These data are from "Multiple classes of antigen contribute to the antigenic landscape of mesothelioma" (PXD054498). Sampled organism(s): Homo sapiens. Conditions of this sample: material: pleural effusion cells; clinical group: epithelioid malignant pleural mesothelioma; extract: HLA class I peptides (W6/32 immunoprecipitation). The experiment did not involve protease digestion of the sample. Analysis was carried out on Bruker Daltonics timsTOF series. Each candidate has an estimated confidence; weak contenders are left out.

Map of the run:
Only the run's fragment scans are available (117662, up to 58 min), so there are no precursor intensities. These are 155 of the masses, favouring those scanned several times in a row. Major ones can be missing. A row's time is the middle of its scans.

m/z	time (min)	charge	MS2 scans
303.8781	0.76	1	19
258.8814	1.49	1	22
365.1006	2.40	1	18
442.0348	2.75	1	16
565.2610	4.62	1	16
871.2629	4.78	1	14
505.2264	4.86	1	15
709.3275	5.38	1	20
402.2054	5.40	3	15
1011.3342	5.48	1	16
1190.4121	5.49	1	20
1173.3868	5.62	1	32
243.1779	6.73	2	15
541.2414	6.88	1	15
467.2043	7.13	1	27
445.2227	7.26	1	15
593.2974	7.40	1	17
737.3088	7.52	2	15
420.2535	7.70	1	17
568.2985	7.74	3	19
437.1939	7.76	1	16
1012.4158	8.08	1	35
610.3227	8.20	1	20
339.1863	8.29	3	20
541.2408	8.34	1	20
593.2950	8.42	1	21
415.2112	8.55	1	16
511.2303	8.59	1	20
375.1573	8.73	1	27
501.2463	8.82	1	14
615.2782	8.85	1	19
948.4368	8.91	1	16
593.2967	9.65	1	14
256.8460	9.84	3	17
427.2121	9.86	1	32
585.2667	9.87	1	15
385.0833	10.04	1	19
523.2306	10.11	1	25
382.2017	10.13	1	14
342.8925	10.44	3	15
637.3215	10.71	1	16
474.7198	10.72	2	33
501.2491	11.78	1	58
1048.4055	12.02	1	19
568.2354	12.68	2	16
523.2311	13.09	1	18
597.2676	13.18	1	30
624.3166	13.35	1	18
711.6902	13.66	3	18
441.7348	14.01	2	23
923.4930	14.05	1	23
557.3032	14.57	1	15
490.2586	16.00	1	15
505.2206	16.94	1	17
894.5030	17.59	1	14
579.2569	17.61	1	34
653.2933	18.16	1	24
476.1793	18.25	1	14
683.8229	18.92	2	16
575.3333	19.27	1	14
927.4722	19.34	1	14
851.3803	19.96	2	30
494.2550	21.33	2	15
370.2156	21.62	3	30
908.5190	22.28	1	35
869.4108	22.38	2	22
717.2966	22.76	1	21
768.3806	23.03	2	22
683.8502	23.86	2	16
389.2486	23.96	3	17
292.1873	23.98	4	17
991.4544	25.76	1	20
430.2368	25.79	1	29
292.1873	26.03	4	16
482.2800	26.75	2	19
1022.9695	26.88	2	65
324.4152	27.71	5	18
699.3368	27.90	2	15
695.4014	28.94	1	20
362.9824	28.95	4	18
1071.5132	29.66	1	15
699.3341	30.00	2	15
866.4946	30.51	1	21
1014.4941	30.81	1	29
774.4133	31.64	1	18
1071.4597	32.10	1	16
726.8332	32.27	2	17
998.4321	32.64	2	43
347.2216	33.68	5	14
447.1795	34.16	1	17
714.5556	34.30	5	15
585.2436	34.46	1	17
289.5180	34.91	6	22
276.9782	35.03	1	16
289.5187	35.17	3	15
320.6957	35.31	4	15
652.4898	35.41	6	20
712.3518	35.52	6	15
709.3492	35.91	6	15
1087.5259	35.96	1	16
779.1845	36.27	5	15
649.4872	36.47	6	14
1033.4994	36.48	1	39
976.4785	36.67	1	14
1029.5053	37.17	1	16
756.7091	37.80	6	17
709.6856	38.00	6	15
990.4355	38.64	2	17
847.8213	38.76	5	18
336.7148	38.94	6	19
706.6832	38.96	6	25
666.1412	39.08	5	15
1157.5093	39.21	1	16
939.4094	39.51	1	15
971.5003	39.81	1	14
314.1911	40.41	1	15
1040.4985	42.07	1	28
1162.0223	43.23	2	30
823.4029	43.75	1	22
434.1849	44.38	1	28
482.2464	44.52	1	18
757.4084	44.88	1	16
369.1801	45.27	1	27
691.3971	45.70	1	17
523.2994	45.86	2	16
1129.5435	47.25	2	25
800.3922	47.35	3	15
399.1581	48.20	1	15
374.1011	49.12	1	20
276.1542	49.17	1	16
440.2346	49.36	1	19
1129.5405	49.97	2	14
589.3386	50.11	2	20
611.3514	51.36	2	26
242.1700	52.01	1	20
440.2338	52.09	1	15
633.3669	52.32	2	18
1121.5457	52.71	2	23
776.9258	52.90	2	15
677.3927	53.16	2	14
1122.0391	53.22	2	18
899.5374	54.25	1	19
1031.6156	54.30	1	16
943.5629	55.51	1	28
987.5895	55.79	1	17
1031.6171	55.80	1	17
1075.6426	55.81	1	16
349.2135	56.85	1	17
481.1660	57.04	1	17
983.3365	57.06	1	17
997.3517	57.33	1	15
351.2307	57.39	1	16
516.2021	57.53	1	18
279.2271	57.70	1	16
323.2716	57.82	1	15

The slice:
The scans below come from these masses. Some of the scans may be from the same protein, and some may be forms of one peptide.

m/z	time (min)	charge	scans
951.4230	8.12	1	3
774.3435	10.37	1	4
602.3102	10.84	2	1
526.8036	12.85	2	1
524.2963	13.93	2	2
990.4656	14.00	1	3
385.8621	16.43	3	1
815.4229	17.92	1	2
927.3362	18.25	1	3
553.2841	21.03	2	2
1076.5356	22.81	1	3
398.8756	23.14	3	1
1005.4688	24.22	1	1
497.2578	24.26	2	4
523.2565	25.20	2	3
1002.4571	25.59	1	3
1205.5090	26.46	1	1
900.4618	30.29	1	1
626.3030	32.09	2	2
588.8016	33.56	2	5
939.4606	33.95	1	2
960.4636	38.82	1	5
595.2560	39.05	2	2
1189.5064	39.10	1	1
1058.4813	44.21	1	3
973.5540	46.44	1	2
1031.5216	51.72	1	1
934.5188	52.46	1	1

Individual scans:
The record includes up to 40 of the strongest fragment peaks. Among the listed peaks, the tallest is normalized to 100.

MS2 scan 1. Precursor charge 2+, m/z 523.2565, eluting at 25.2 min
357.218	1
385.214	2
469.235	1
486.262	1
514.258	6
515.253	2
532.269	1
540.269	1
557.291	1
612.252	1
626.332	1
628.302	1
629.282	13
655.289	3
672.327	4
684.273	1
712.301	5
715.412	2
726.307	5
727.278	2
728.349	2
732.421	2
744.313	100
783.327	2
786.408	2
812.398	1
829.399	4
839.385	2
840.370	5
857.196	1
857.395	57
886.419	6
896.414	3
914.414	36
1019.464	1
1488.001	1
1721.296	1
Peptide candidates: {"REVEDDLGL": "99%"}
Protein: Transmembrane and coiled-coil domain-containing protein 3 (TMCO3, Q6UWJ1)
Peak annotations:
357.218,a3
385.214,b3
486.262,a4
514.258,b4
515.253,b4+i
532.269,y5
612.252,b5-NH3
629.282,b5
726.307,b6-H2O
727.278,b6-NH3
744.313,b6
829.399,a7
839.385,b7-H2O
840.370,b7-NH3
857.395,b7
886.419,a8
896.414,b8-H2O
914.414,b8

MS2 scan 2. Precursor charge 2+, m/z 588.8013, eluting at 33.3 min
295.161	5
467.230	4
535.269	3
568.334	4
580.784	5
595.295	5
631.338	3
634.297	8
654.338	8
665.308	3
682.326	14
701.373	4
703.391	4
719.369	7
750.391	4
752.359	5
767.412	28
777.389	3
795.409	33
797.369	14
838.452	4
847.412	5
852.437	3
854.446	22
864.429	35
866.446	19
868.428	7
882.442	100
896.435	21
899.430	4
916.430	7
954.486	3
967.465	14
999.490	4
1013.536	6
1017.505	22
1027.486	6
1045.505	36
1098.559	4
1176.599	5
Peptide candidates: {"YFRQSLSYL": "99%"}
Protein: Kelch-like ECH-associated protein 1 (KEAP1, Q14145)
Peak annotations:
295.161,y2
595.295,b4
654.338,a5
682.326,b5
767.412,a6
795.409,b6
854.446,a7
864.429,b7-H2O
882.442,b7
1013.536,y8
1017.505,a8
1027.486,b8-H2O
1045.505,b8
1176.599,precursor

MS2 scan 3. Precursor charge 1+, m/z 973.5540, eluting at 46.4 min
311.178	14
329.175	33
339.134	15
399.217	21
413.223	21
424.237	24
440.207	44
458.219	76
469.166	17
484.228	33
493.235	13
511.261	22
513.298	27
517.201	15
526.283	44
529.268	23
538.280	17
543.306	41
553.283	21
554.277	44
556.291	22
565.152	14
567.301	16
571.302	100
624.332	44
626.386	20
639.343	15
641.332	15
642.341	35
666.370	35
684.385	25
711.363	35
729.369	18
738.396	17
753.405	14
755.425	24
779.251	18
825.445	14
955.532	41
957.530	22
Peptide candidates: {"EAVGTLASLI": "55%", "IESQILASL": "30%"}
More than one peptide fits the precursor and some of the fragments.
Peak annotations for the leading candidate:
440.207,b5-H2O
458.219,b5
543.306,a6
553.283,b6-H2O
571.302,b6
624.332,b7-H2O
642.341,b7
711.363,b8-H2O
729.369,b8
955.532,precursor-H2O

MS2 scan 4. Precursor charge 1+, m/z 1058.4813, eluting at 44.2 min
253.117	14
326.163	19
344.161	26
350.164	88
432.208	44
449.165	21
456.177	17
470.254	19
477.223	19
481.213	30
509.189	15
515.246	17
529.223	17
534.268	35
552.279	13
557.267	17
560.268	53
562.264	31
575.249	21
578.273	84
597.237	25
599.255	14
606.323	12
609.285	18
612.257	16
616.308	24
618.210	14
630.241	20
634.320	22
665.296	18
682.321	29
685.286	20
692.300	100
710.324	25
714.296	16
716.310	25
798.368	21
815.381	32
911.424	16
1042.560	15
Peptide candidates: {"YAIETMPSF": "99%"}
Protein: Rho guanine nucleotide exchange factor 35 (ARHGEF35, A5YM69) (or a close relative)
Peak annotations:
253.117,y2
350.164,y3
477.223,b4
481.213,y4
560.268,b5-H2O
578.273,b5

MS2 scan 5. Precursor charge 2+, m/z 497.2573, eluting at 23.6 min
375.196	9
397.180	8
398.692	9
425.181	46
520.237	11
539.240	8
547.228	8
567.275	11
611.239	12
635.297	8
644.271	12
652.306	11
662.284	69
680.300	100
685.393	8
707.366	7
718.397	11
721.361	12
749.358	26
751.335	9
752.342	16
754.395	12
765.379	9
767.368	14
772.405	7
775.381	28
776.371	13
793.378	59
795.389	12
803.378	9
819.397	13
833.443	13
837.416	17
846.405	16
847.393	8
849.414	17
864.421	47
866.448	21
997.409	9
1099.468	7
Peptide candidates: unknown

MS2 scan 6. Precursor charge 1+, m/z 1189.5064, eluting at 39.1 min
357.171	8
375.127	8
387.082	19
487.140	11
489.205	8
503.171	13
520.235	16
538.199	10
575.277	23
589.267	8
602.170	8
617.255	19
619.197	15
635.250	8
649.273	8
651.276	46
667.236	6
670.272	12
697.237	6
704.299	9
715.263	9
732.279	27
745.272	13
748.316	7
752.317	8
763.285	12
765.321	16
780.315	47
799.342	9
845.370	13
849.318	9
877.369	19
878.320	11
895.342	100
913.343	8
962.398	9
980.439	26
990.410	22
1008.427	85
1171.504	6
Peptide candidates: {"YLDQMEDLY": "99%"}
Protein: ATPase GET3 (GET3, O43681)
Peak annotations:
357.171,int. LDQ
375.127,int. DQM
520.235,b4
651.276,b5
670.272,y5
752.317,a6
763.285,b6-NH3
780.315,b6
878.320,b7-NH3
895.342,b7
913.343,y7
980.439,a8
990.410,b8-H2O
1008.427,b8

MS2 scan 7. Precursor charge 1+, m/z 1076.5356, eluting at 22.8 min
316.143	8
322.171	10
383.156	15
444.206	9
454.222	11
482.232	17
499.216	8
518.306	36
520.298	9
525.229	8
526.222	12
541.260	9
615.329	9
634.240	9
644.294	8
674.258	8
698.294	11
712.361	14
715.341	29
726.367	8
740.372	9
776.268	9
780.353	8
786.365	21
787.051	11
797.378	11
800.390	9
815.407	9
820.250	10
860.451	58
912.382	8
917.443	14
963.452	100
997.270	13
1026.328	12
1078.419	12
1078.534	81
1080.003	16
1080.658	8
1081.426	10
Peptide candidates: {"SEVQDRVML": "99%"}
Protein: Protein yippee-like 5 (YPEL5, P62699)
Peak annotations:
316.143,b3
444.206,b4
518.306,y4
615.329,y5-H2O
698.294,b6-NH3
715.341,b6
797.378,b7-NH3
860.451,y7

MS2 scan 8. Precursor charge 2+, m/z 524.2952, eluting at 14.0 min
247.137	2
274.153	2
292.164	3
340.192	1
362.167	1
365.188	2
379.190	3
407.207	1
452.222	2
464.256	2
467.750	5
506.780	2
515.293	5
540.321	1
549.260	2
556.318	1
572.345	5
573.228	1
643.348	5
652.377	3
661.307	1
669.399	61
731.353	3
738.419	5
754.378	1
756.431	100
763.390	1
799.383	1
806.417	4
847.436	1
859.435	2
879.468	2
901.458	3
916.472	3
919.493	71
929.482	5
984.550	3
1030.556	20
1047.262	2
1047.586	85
Peptide candidates: {"KYSPQRVGL": "99%"}
Protein: Developmentally-regulated GTP-binding protein 2 (DRG2, P55039)
Peak annotations:
274.153,b2-H2O
292.164,b2
362.167,b3-NH3
379.190,b3
515.293,precursor-H2O^2
572.345,y5
652.377,y6-NH3
669.399,y6
738.419,y7-H2O
756.431,y7
919.493,y8
1047.586,precursor

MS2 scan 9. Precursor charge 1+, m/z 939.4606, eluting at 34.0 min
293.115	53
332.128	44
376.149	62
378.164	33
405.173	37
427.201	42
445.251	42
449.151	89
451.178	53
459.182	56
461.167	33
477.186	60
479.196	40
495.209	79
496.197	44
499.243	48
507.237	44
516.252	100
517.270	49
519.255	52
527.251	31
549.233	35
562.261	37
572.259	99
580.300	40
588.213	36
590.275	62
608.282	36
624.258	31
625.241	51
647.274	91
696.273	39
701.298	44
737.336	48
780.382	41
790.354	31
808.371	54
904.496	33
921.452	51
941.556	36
Peptide candidates: {"YETTLEAL": "99%"}
Protein: COP9 signalosome complex subunit 2 (COPS2, P61201)
Peak annotations:
293.115,b2
477.186,b4-H2O
495.209,b4
580.300,a5
590.275,b5-H2O
608.282,b5
737.336,b6
780.382,a7
790.354,b7-H2O
808.371,b7
921.452,precursor-H2O

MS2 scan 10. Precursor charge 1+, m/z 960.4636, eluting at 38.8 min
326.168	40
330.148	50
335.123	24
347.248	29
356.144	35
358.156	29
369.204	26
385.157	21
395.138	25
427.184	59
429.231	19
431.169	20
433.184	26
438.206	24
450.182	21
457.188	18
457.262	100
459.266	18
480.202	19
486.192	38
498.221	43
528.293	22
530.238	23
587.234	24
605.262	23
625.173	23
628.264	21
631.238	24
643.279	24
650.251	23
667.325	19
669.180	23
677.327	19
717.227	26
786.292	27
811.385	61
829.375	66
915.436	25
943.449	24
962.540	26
Peptide candidates: {"TEAMAPDIL": "90%"}
Protein: Protein phosphatase inhibitor 2 family member B (PPP1R2B, Q6NXS1) (or a close relative)
Peak annotations:
326.168,int. PDI
433.184,b4
457.262,y4
486.192,b5-H2O
528.293,y5
811.385,b8-H2O
829.375,b8
943.449,precursor-NH3

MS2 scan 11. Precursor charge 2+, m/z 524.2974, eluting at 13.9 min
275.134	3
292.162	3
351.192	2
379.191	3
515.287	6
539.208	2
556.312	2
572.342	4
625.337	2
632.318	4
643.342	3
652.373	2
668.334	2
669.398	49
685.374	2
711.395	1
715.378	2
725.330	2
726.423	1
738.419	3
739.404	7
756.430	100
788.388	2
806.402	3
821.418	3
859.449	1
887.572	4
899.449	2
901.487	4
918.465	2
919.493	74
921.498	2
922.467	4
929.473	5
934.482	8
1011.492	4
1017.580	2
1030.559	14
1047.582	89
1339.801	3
Same precursor as scan 8 and at about the same time. Shared peaks include that scan's b2, b3, y5, y6, y7 and y8.
Peptide candidates: {"KYSPQRVGL": "99%"}
Protein: Developmentally-regulated GTP-binding protein 2 (DRG2, P55039)
Peak annotations:
275.134,b2-NH3
292.162,b2
351.192,a3
379.191,b3
515.287,precursor-H2O^2
572.342,y5
652.373,y6-NH3
669.398,y6
738.419,y7-H2O
739.404,y7-NH3
756.430,y7
859.449,b7
899.449,b8-NH3
901.487,y8-H2O
919.493,y8
1047.582,precursor

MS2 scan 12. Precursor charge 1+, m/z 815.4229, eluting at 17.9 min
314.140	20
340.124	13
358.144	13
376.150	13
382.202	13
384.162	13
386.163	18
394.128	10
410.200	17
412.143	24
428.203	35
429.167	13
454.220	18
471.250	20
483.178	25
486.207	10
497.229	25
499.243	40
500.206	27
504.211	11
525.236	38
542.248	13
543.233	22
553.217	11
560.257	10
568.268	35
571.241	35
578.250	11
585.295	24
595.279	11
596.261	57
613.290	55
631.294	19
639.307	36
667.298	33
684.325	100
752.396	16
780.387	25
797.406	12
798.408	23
Peptide candidates: {"IAADGANAL": "99%"}
Protein: RNA polymerase II-associated protein 3 (RPAP3, Q9H6T3)
Peak annotations:
314.140,int. GANA
410.200,b5-H2O
428.203,b5
471.250,a6
499.243,b6
542.248,y6-H2O
543.233,y6-NH3
560.257,y6
585.295,a7
595.279,b7-H2O
596.261,b7-NH3
613.290,b7
631.294,y7
667.298,b8-NH3
684.325,b8
797.406,precursor-H2O
798.408,precursor-NH3

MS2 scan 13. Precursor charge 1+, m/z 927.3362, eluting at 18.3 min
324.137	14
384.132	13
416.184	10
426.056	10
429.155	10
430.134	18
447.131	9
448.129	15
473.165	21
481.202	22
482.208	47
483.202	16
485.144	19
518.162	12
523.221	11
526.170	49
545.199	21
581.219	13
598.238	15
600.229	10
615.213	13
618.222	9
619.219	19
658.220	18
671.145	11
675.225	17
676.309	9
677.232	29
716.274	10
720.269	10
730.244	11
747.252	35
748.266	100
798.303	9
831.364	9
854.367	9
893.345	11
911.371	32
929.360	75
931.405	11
Peptide candidates: {"ESDDPMAY": "90%"}
Protein: Endoplasmin (HSP90B1, P14625)
Peak annotations:
447.131,b4
481.202,y4
526.170,b5-H2O
675.225,b6
798.303,y7

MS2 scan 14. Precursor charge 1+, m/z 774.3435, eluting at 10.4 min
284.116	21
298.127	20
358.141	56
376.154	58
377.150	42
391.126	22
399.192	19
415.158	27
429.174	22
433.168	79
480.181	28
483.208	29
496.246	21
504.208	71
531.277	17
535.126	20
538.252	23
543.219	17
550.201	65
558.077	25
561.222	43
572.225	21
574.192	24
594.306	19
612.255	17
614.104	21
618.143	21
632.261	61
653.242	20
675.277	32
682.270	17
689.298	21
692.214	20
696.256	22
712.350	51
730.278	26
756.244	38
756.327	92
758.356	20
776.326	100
Peptide candidates: {"AAAGAGPEM": "80%", "VNGQPME": "20%"}
More than one peptide fits the precursor and some of the fragments.
Protein: Mitogen-activated protein kinase 1 (MAPK1, P28482), if the peptide is right
Peak annotations for the leading candidate:
284.116,int. GPE
358.141,y3-H2O
376.154,y3
399.192,b6
415.158,y4-H2O
433.168,y4
496.246,b7
504.208,y5
543.219,y6-H2O
561.222,y6
632.261,y7
756.327,precursor-H2O

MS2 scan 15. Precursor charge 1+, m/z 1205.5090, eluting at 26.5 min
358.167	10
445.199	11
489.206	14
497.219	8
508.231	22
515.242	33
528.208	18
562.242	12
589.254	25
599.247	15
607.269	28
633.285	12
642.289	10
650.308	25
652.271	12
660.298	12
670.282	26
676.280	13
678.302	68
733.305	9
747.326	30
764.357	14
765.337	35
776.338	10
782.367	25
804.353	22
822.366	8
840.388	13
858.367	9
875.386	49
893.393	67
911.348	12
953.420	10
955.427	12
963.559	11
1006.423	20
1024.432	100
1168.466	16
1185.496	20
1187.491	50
Peptide candidates: {"YSDGLAASQMY": "99%"}
Protein: Pre-B-cell leukemia transcription factor 1 (PBX1, P40424)
Peak annotations:
358.167,int. AASQ
528.208,y4
589.254,b6-H2O
599.247,y5
607.269,b6
650.308,a7
652.271,y6-H2O
660.298,b7-H2O
670.282,y6
678.302,b7
747.326,b8-H2O
765.337,b8
840.388,y8
875.386,b9-H2O
893.393,b9
1006.423,b10-H2O
1024.432,b10
1187.491,precursor-H2O

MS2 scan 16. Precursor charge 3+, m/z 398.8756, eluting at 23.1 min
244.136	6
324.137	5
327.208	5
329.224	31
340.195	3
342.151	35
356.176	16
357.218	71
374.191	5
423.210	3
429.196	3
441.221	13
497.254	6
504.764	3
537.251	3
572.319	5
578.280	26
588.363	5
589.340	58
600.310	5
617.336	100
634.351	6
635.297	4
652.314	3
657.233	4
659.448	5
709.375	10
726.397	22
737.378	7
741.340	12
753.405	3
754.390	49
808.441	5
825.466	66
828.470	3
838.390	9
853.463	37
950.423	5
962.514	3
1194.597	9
Peptide candidates: {"RSLPYHVHW": "99%"}
Protein: Ciliogenesis and planar polarity effector 1 (CPLANE1, Q9H799)
Peak annotations:
244.136,b2
324.137,y2-H2O
329.224,a3
340.195,b3-NH3
342.151,y2
357.218,b3
374.191,int. HVH
423.210,y3-H2O
441.221,y3
537.251,int. YHVH
578.280,y4
589.340,a5
600.310,b5-NH3
617.336,b5
726.397,a6
737.378,b6-NH3
741.340,y5
754.390,b6
825.466,a7
838.390,y6
853.463,b7
1194.597,precursor

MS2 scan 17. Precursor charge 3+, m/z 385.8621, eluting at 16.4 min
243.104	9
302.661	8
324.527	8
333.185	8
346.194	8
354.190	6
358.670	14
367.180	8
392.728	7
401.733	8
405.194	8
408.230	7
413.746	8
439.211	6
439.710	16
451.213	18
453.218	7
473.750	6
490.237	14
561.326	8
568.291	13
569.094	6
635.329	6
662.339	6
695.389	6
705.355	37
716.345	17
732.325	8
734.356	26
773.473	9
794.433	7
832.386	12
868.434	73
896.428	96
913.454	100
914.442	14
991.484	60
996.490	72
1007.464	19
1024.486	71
Peptide candidates: {"ELFRYNSNL": "90%"}
Protein: Zinc finger protein 749 (ZNF749, O43361)
Peak annotations:
333.185,y3
346.194,b5-H2O^2
896.428,y7-NH3
913.454,y7
914.442,y7+i
996.490,a8
1007.464,b8-NH3
1024.486,b8

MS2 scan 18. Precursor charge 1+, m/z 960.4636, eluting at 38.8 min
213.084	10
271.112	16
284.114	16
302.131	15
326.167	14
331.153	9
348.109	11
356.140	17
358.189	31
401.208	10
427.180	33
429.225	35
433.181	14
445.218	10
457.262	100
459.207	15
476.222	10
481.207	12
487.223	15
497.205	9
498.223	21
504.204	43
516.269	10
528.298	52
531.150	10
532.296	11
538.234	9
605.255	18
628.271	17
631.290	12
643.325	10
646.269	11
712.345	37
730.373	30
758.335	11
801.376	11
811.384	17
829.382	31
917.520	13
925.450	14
The same precursor as scan 10 and at about the same time. Recurring here: scan 10's b8, y4 and y5.
Peptide candidates: {"TEAMAPDIL": "99%"}
Protein: Protein phosphatase inhibitor 2 family member B (PPP1R2B, Q6NXS1) (or a close relative)
Peak annotations:
213.084,int. PD
302.131,b3
326.167,int. PDI
457.262,y4
504.204,b5
528.298,y5
730.373,y7
801.376,a8
829.382,b8

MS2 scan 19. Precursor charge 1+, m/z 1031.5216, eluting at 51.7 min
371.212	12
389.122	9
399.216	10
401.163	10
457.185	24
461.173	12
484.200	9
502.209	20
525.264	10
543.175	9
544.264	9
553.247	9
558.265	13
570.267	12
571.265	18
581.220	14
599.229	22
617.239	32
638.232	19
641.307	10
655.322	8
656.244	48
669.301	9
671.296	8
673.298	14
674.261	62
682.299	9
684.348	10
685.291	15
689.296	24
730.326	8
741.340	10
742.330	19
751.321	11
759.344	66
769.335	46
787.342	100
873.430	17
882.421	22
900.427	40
Peptide candidates: {"SEGDLDGLIL": "99%"}
Protein: Zinc finger protein 84 (ZNF84, P51523)
Peak annotations:
389.122,b4
399.216,int. LDGL
401.163,int. GDLD
484.200,b5-H2O
502.209,b5
599.229,b6-H2O
617.239,b6
656.244,b7-H2O
674.261,b7
759.344,a8
769.335,b8-H2O
787.342,b8
882.421,b9-H2O
900.427,b9

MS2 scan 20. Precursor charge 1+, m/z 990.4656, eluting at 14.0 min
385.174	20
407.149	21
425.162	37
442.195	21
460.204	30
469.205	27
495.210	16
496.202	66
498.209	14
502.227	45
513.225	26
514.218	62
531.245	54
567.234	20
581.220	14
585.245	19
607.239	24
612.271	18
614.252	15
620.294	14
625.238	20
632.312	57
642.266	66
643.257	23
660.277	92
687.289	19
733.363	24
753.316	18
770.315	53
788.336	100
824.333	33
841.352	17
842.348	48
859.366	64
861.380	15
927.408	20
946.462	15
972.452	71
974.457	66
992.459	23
Peptide candidates: {"QETTAEQAL": "99%"}
Protein: Rab11 family-interacting protein 4 (RAB11FIP4, Q86YS3)
Peak annotations:
442.195,b4-H2O
460.204,b4
513.225,b5-H2O
514.218,b5-NH3
531.245,b5
632.312,y6
642.266,b6-H2O
643.257,b6-NH3
660.277,b6
733.363,y7
770.315,b7-H2O
788.336,b7
841.352,b8-H2O
842.348,b8-NH3
859.366,b8
972.452,precursor-H2O

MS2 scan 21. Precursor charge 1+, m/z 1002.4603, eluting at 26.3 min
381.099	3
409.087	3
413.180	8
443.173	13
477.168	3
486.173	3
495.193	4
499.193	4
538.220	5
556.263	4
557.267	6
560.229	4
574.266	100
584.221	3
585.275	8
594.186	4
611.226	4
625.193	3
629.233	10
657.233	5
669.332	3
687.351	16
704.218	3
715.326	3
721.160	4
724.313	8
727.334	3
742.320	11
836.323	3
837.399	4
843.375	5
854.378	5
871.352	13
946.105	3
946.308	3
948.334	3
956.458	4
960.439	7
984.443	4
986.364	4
Peptide candidates: {"GEELPSEEL": "99%"}
Protein: Rho guanine nucleotide exchange factor 35 (ARHGEF35, A5YM69)
Peak annotations:
443.173,int. PSEE
556.263,y5-H2O
574.266,y5
669.332,y6-H2O
687.351,y6
724.313,b7-H2O
742.320,b7
843.375,a8
871.352,b8
984.443,precursor-H2O

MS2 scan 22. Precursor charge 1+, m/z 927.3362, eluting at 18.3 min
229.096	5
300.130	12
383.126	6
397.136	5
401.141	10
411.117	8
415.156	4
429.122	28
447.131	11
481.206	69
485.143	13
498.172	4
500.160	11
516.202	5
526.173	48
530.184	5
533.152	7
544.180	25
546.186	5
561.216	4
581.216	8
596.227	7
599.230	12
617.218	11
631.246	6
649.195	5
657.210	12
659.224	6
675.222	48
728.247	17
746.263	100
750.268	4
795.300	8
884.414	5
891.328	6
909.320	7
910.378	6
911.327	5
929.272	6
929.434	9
Same precursor as scan 13 and at about the same time. Recurring here: scan 13's b4, b6 and y4.
Peptide candidates: {"ESDDPMAY": "99%"}
Protein: Endoplasmin (HSP90B1, P14625)
Peak annotations:
229.096,int. PM
300.130,int. PMA
415.156,int. DPMA
429.122,b4-H2O
447.131,b4
481.206,y4
526.173,b5-H2O
544.180,b5
596.227,y5
657.210,b6-H2O
675.222,b6
728.247,b7-H2O
746.263,b7
909.320,precursor-H2O

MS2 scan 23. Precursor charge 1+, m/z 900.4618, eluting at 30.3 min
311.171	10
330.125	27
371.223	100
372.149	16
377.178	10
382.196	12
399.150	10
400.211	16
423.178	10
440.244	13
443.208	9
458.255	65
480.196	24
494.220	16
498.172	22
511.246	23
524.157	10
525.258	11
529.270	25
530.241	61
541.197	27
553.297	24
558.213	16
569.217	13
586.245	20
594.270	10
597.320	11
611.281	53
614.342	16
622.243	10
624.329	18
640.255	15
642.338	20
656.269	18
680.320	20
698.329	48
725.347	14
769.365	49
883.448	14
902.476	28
Peptide candidates: {"AEELSPAAL": "99%"}
Protein: Rho guanine nucleotide exchange factor 35 (ARHGEF35, A5YM69) (or a close relative)
Peak annotations:
330.125,b3
371.223,y4
440.244,y5-H2O
443.208,b4
458.255,y5
530.241,b5
680.320,b7-H2O
698.329,b7
769.365,b8

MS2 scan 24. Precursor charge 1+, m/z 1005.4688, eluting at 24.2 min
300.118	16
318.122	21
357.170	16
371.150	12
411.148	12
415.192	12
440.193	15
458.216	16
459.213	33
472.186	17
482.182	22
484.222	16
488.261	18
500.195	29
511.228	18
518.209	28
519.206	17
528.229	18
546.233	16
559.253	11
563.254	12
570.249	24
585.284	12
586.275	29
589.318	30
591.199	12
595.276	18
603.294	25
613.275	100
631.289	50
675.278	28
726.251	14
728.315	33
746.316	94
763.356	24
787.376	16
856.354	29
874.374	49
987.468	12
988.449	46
Peptide candidates: {"AESETLDQL": "99%"}
Protein: AT-rich interactive domain-containing protein 4A (ARID4A, P29374) (or a close relative)
Peak annotations:
300.118,int. SET-H2O
318.122,int. SET
357.170,y3-H2O
458.216,int. TLDQ
459.213,int. ETLD
488.261,y4
500.195,b5-H2O
518.209,b5
519.206,b5+i
589.318,y5
603.294,a6
613.275,b6-H2O
631.289,b6
728.315,b7-H2O
746.316,b7
787.376,y7-H2O
856.354,b8-H2O
874.374,b8
987.468,precursor-H2O
988.449,precursor-NH3

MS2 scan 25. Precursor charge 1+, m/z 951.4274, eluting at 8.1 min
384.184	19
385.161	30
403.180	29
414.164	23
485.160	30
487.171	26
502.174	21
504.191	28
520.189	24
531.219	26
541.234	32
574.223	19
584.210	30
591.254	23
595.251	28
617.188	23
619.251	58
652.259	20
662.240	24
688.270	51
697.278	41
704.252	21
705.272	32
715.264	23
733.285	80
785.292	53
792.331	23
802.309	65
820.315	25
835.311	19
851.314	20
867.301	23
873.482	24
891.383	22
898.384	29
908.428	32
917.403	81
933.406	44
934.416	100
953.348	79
Peptide candidates: {"VESSESNSL": "85%"}
Protein: AT-rich interactive domain-containing protein 4A (ARID4A, P29374)
Peak annotations:
385.161,b4-H2O
403.180,b4
591.254,a6
619.251,b6
715.264,b7-H2O
733.285,b7
792.331,a8
802.309,b8-H2O
820.315,b8
835.311,y8-NH3
933.406,precursor-H2O
934.416,precursor-NH3

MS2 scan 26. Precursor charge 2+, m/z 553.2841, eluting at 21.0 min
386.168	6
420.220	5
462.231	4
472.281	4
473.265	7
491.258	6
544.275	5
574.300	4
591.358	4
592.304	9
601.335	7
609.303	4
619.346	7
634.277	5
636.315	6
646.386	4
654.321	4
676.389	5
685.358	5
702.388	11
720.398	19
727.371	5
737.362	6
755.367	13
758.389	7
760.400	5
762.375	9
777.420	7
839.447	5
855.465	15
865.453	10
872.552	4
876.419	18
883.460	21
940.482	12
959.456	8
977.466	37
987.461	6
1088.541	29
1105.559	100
Peptide candidates: {"KTNKFTYGF": "99%"}
Protein: V-type proton ATPase 116 kDa subunit a 1 (ATP6V0A1, Q93050)
Peak annotations:
386.168,y3
462.231,b8-NH3^2
472.281,b4
491.258,int. TNKF
544.275,precursor-H2O^2
591.358,a5
601.335,b5-H2O
619.346,b5
634.277,y5
702.388,b6-H2O
720.398,b6
762.375,y6
855.465,a7
865.453,b7-H2O
876.419,y7
883.460,b7
940.482,b8
959.456,y8-H2O
977.466,y8
1105.559,precursor

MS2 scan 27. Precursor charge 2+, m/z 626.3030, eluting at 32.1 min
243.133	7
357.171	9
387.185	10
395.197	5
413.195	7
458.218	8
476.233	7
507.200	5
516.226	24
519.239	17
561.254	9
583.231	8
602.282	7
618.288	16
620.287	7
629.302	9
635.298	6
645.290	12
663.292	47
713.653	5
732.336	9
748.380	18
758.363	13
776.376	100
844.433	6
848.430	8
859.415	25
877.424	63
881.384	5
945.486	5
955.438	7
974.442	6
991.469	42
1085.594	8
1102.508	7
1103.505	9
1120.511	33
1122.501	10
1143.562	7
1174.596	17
Peptide candidates: {"KEEEFLTNEL": "99%"}
Protein: Coiled-coil domain-containing protein 6 (CCDC6, Q16204)
Peak annotations:
243.133,y2-H2O
357.171,y3-H2O
387.185,b3
458.218,y4-H2O
476.233,y4
516.226,b4
519.239,int. EEFL
635.298,a5
645.290,b5-H2O
663.292,b5
748.380,a6
758.363,b6-H2O
776.376,b6
859.415,b7-H2O
877.424,b7
974.442,b8-NH3
991.469,b8
1102.508,b9-H2O
1103.505,b9-H2O+i
1120.511,b9

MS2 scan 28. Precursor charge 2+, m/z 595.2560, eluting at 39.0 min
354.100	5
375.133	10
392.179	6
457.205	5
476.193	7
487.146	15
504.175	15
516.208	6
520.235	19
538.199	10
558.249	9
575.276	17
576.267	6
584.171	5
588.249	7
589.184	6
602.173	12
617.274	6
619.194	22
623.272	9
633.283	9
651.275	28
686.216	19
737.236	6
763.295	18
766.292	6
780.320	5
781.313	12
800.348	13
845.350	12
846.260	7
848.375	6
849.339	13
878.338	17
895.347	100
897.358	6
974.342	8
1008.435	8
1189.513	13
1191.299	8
The same neutral mass as scan 6, in a different charge state and at about the same time. Recurring here: scan 6's b4, b5, b6, b7 and b8.
Peptide candidates: {"YLDQMEDLY": "99%"}
Protein: ATPase GET3 (GET3, O43681)
Peak annotations:
375.133,int. DQM
392.179,b3
504.175,int. DQME
520.235,b4
651.275,b5
763.295,b6-NH3
780.320,b6
781.313,y6-NH3
895.347,b7
1008.435,b8
1189.513,precursor

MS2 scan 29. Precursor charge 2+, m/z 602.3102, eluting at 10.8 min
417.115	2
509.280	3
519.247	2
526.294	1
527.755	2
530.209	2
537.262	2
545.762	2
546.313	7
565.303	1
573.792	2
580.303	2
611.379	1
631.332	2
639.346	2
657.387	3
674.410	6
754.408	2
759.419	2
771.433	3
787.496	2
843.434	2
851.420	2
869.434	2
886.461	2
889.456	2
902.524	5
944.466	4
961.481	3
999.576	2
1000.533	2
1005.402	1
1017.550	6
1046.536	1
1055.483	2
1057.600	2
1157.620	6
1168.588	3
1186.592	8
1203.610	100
Peptide candidates: {"GEDDLKKGTQL": "99%"}
Protein: COP9 signalosome complex subunit 2 (COPS2, P61201)
Peak annotations:
417.115,b4
509.280,y9^2
527.755,b10-H2O^2
530.209,b5
546.313,y5
565.303,y10-NH3^2
573.792,y10^2
657.387,y6-NH3
674.410,y6
787.496,y7
843.434,b8
902.524,y8
944.466,b9
999.576,y9-H2O
1000.533,y9-NH3
1017.550,y9
1055.483,b10-NH3
1203.610,precursor

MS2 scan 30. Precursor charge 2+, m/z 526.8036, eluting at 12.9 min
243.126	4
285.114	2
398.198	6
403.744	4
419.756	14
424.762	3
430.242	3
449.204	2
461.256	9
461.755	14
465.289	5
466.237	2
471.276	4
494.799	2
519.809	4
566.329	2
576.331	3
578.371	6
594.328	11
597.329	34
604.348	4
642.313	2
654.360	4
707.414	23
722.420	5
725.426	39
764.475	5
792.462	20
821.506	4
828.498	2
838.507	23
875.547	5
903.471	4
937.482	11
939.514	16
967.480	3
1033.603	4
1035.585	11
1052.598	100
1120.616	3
Peptide candidates: {"DVLKKAHEL": "99%"}
Protein: Transcobalamin-2 (TCN2, P20062)
Peak annotations:
398.198,y3
419.756,y7^2
461.256,b8^2
465.289,int. KKAH
466.237,int. KAHE
597.329,y5
707.414,y6-H2O
725.426,y6
764.475,a7
792.462,b7
838.507,y7
1052.598,precursor

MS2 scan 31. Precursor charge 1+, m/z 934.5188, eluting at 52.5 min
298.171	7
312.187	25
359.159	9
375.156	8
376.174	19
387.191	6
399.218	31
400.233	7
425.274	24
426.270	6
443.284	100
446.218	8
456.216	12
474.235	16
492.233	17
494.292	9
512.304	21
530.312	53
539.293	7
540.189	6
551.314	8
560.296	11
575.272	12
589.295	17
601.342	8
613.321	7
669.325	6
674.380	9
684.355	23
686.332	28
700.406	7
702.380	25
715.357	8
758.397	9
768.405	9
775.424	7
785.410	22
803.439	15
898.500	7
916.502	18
Peptide candidates: {"FSVASPLTL": "99%"}
Protein: AT-rich interactive domain-containing protein 4A (ARID4A, P29374)
Peak annotations:
298.171,int. SPL
312.187,int. PLT
387.191,b4-H2O
399.218,int. SPLT
425.274,y4-H2O
426.270,y4-H2O+i
443.284,y4
474.235,b5-H2O
492.233,b5
512.304,y5-H2O
530.312,y5
589.295,b6
601.342,y6
674.380,a7
684.355,b7-H2O
700.406,y7
702.380,b7
775.424,a8
785.410,b8-H2O
803.439,b8
916.502,precursor-H2O

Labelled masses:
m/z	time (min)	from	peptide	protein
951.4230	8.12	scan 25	VESSESNSL	ARID4A
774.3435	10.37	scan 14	AAAGAGPEM (uncertain)	MAPK1, if the peptide is right
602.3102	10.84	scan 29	GEDDLKKGTQL	COPS2
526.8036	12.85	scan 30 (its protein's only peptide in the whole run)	DVLKKAHEL	TCN2 (rests on one peptide)
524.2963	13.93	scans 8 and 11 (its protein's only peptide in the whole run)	KYSPQRVGL	DRG2 (rests on one peptide)
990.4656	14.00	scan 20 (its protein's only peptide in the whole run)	QETTAEQAL	RAB11FIP4 (rests on one peptide)
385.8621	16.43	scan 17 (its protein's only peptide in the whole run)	ELFRYNSNL	ZNF749 (rests on one peptide)
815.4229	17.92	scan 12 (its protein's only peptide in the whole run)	IAADGANAL	RPAP3 (rests on one peptide)
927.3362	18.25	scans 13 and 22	ESDDPMAY	HSP90B1
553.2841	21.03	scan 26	KTNKFTYGF	ATP6V0A1
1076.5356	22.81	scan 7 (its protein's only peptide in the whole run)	SEVQDRVML	YPEL5 (rests on one peptide)
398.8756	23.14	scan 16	RSLPYHVHW	CPLANE1
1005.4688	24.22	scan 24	AESETLDQL	ARID4A (or a close relative)
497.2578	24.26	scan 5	no label	-
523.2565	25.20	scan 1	REVEDDLGL	TMCO3
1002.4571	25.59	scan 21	GEELPSEEL	ARHGEF35
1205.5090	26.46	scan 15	YSDGLAASQMY	PBX1
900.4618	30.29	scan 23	AEELSPAAL	ARHGEF35 (or a close relative)
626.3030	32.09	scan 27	KEEEFLTNEL	CCDC6
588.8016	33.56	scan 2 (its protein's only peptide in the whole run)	YFRQSLSYL	KEAP1 (rests on one peptide)
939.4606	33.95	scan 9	YETTLEAL	COPS2
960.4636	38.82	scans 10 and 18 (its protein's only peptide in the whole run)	TEAMAPDIL	PPP1R2B (or a close relative) (rests on one peptide)
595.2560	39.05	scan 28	YLDQMEDLY	GET3
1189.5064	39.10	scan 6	YLDQMEDLY	GET3
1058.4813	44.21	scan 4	YAIETMPSF	ARHGEF35 (or a close relative)
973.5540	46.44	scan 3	EAVGTLASLI (uncertain)	-
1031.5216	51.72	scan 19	SEGDLDGLIL	ZNF84
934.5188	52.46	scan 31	FSVASPLTL	ARID4A

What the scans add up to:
- Scans 4, 21 and 23: 3 peptides of Rho guanine nucleotide exchange factor 35 (ARHGEF35, A5YM69). These scans cover residues 70-78, 207-215 and 441-449 of its 484 residues. 2 of the peptides could also come from a close relative.
- Scans 9 and 29: 2 peptides of COP9 signalosome complex subunit 2 (COPS2, P61201). These scans cover residues 132-139 and 184-194 of its 443 residues.
- Scans 24, 25 and 31: 3 peptides of AT-rich interactive domain-containing protein 4A (ARID4A, P29374). These scans cover residues 115-123, 980-988 and 1003-1011 of its 1257 residues. 1 of the peptides could also come from a close relative.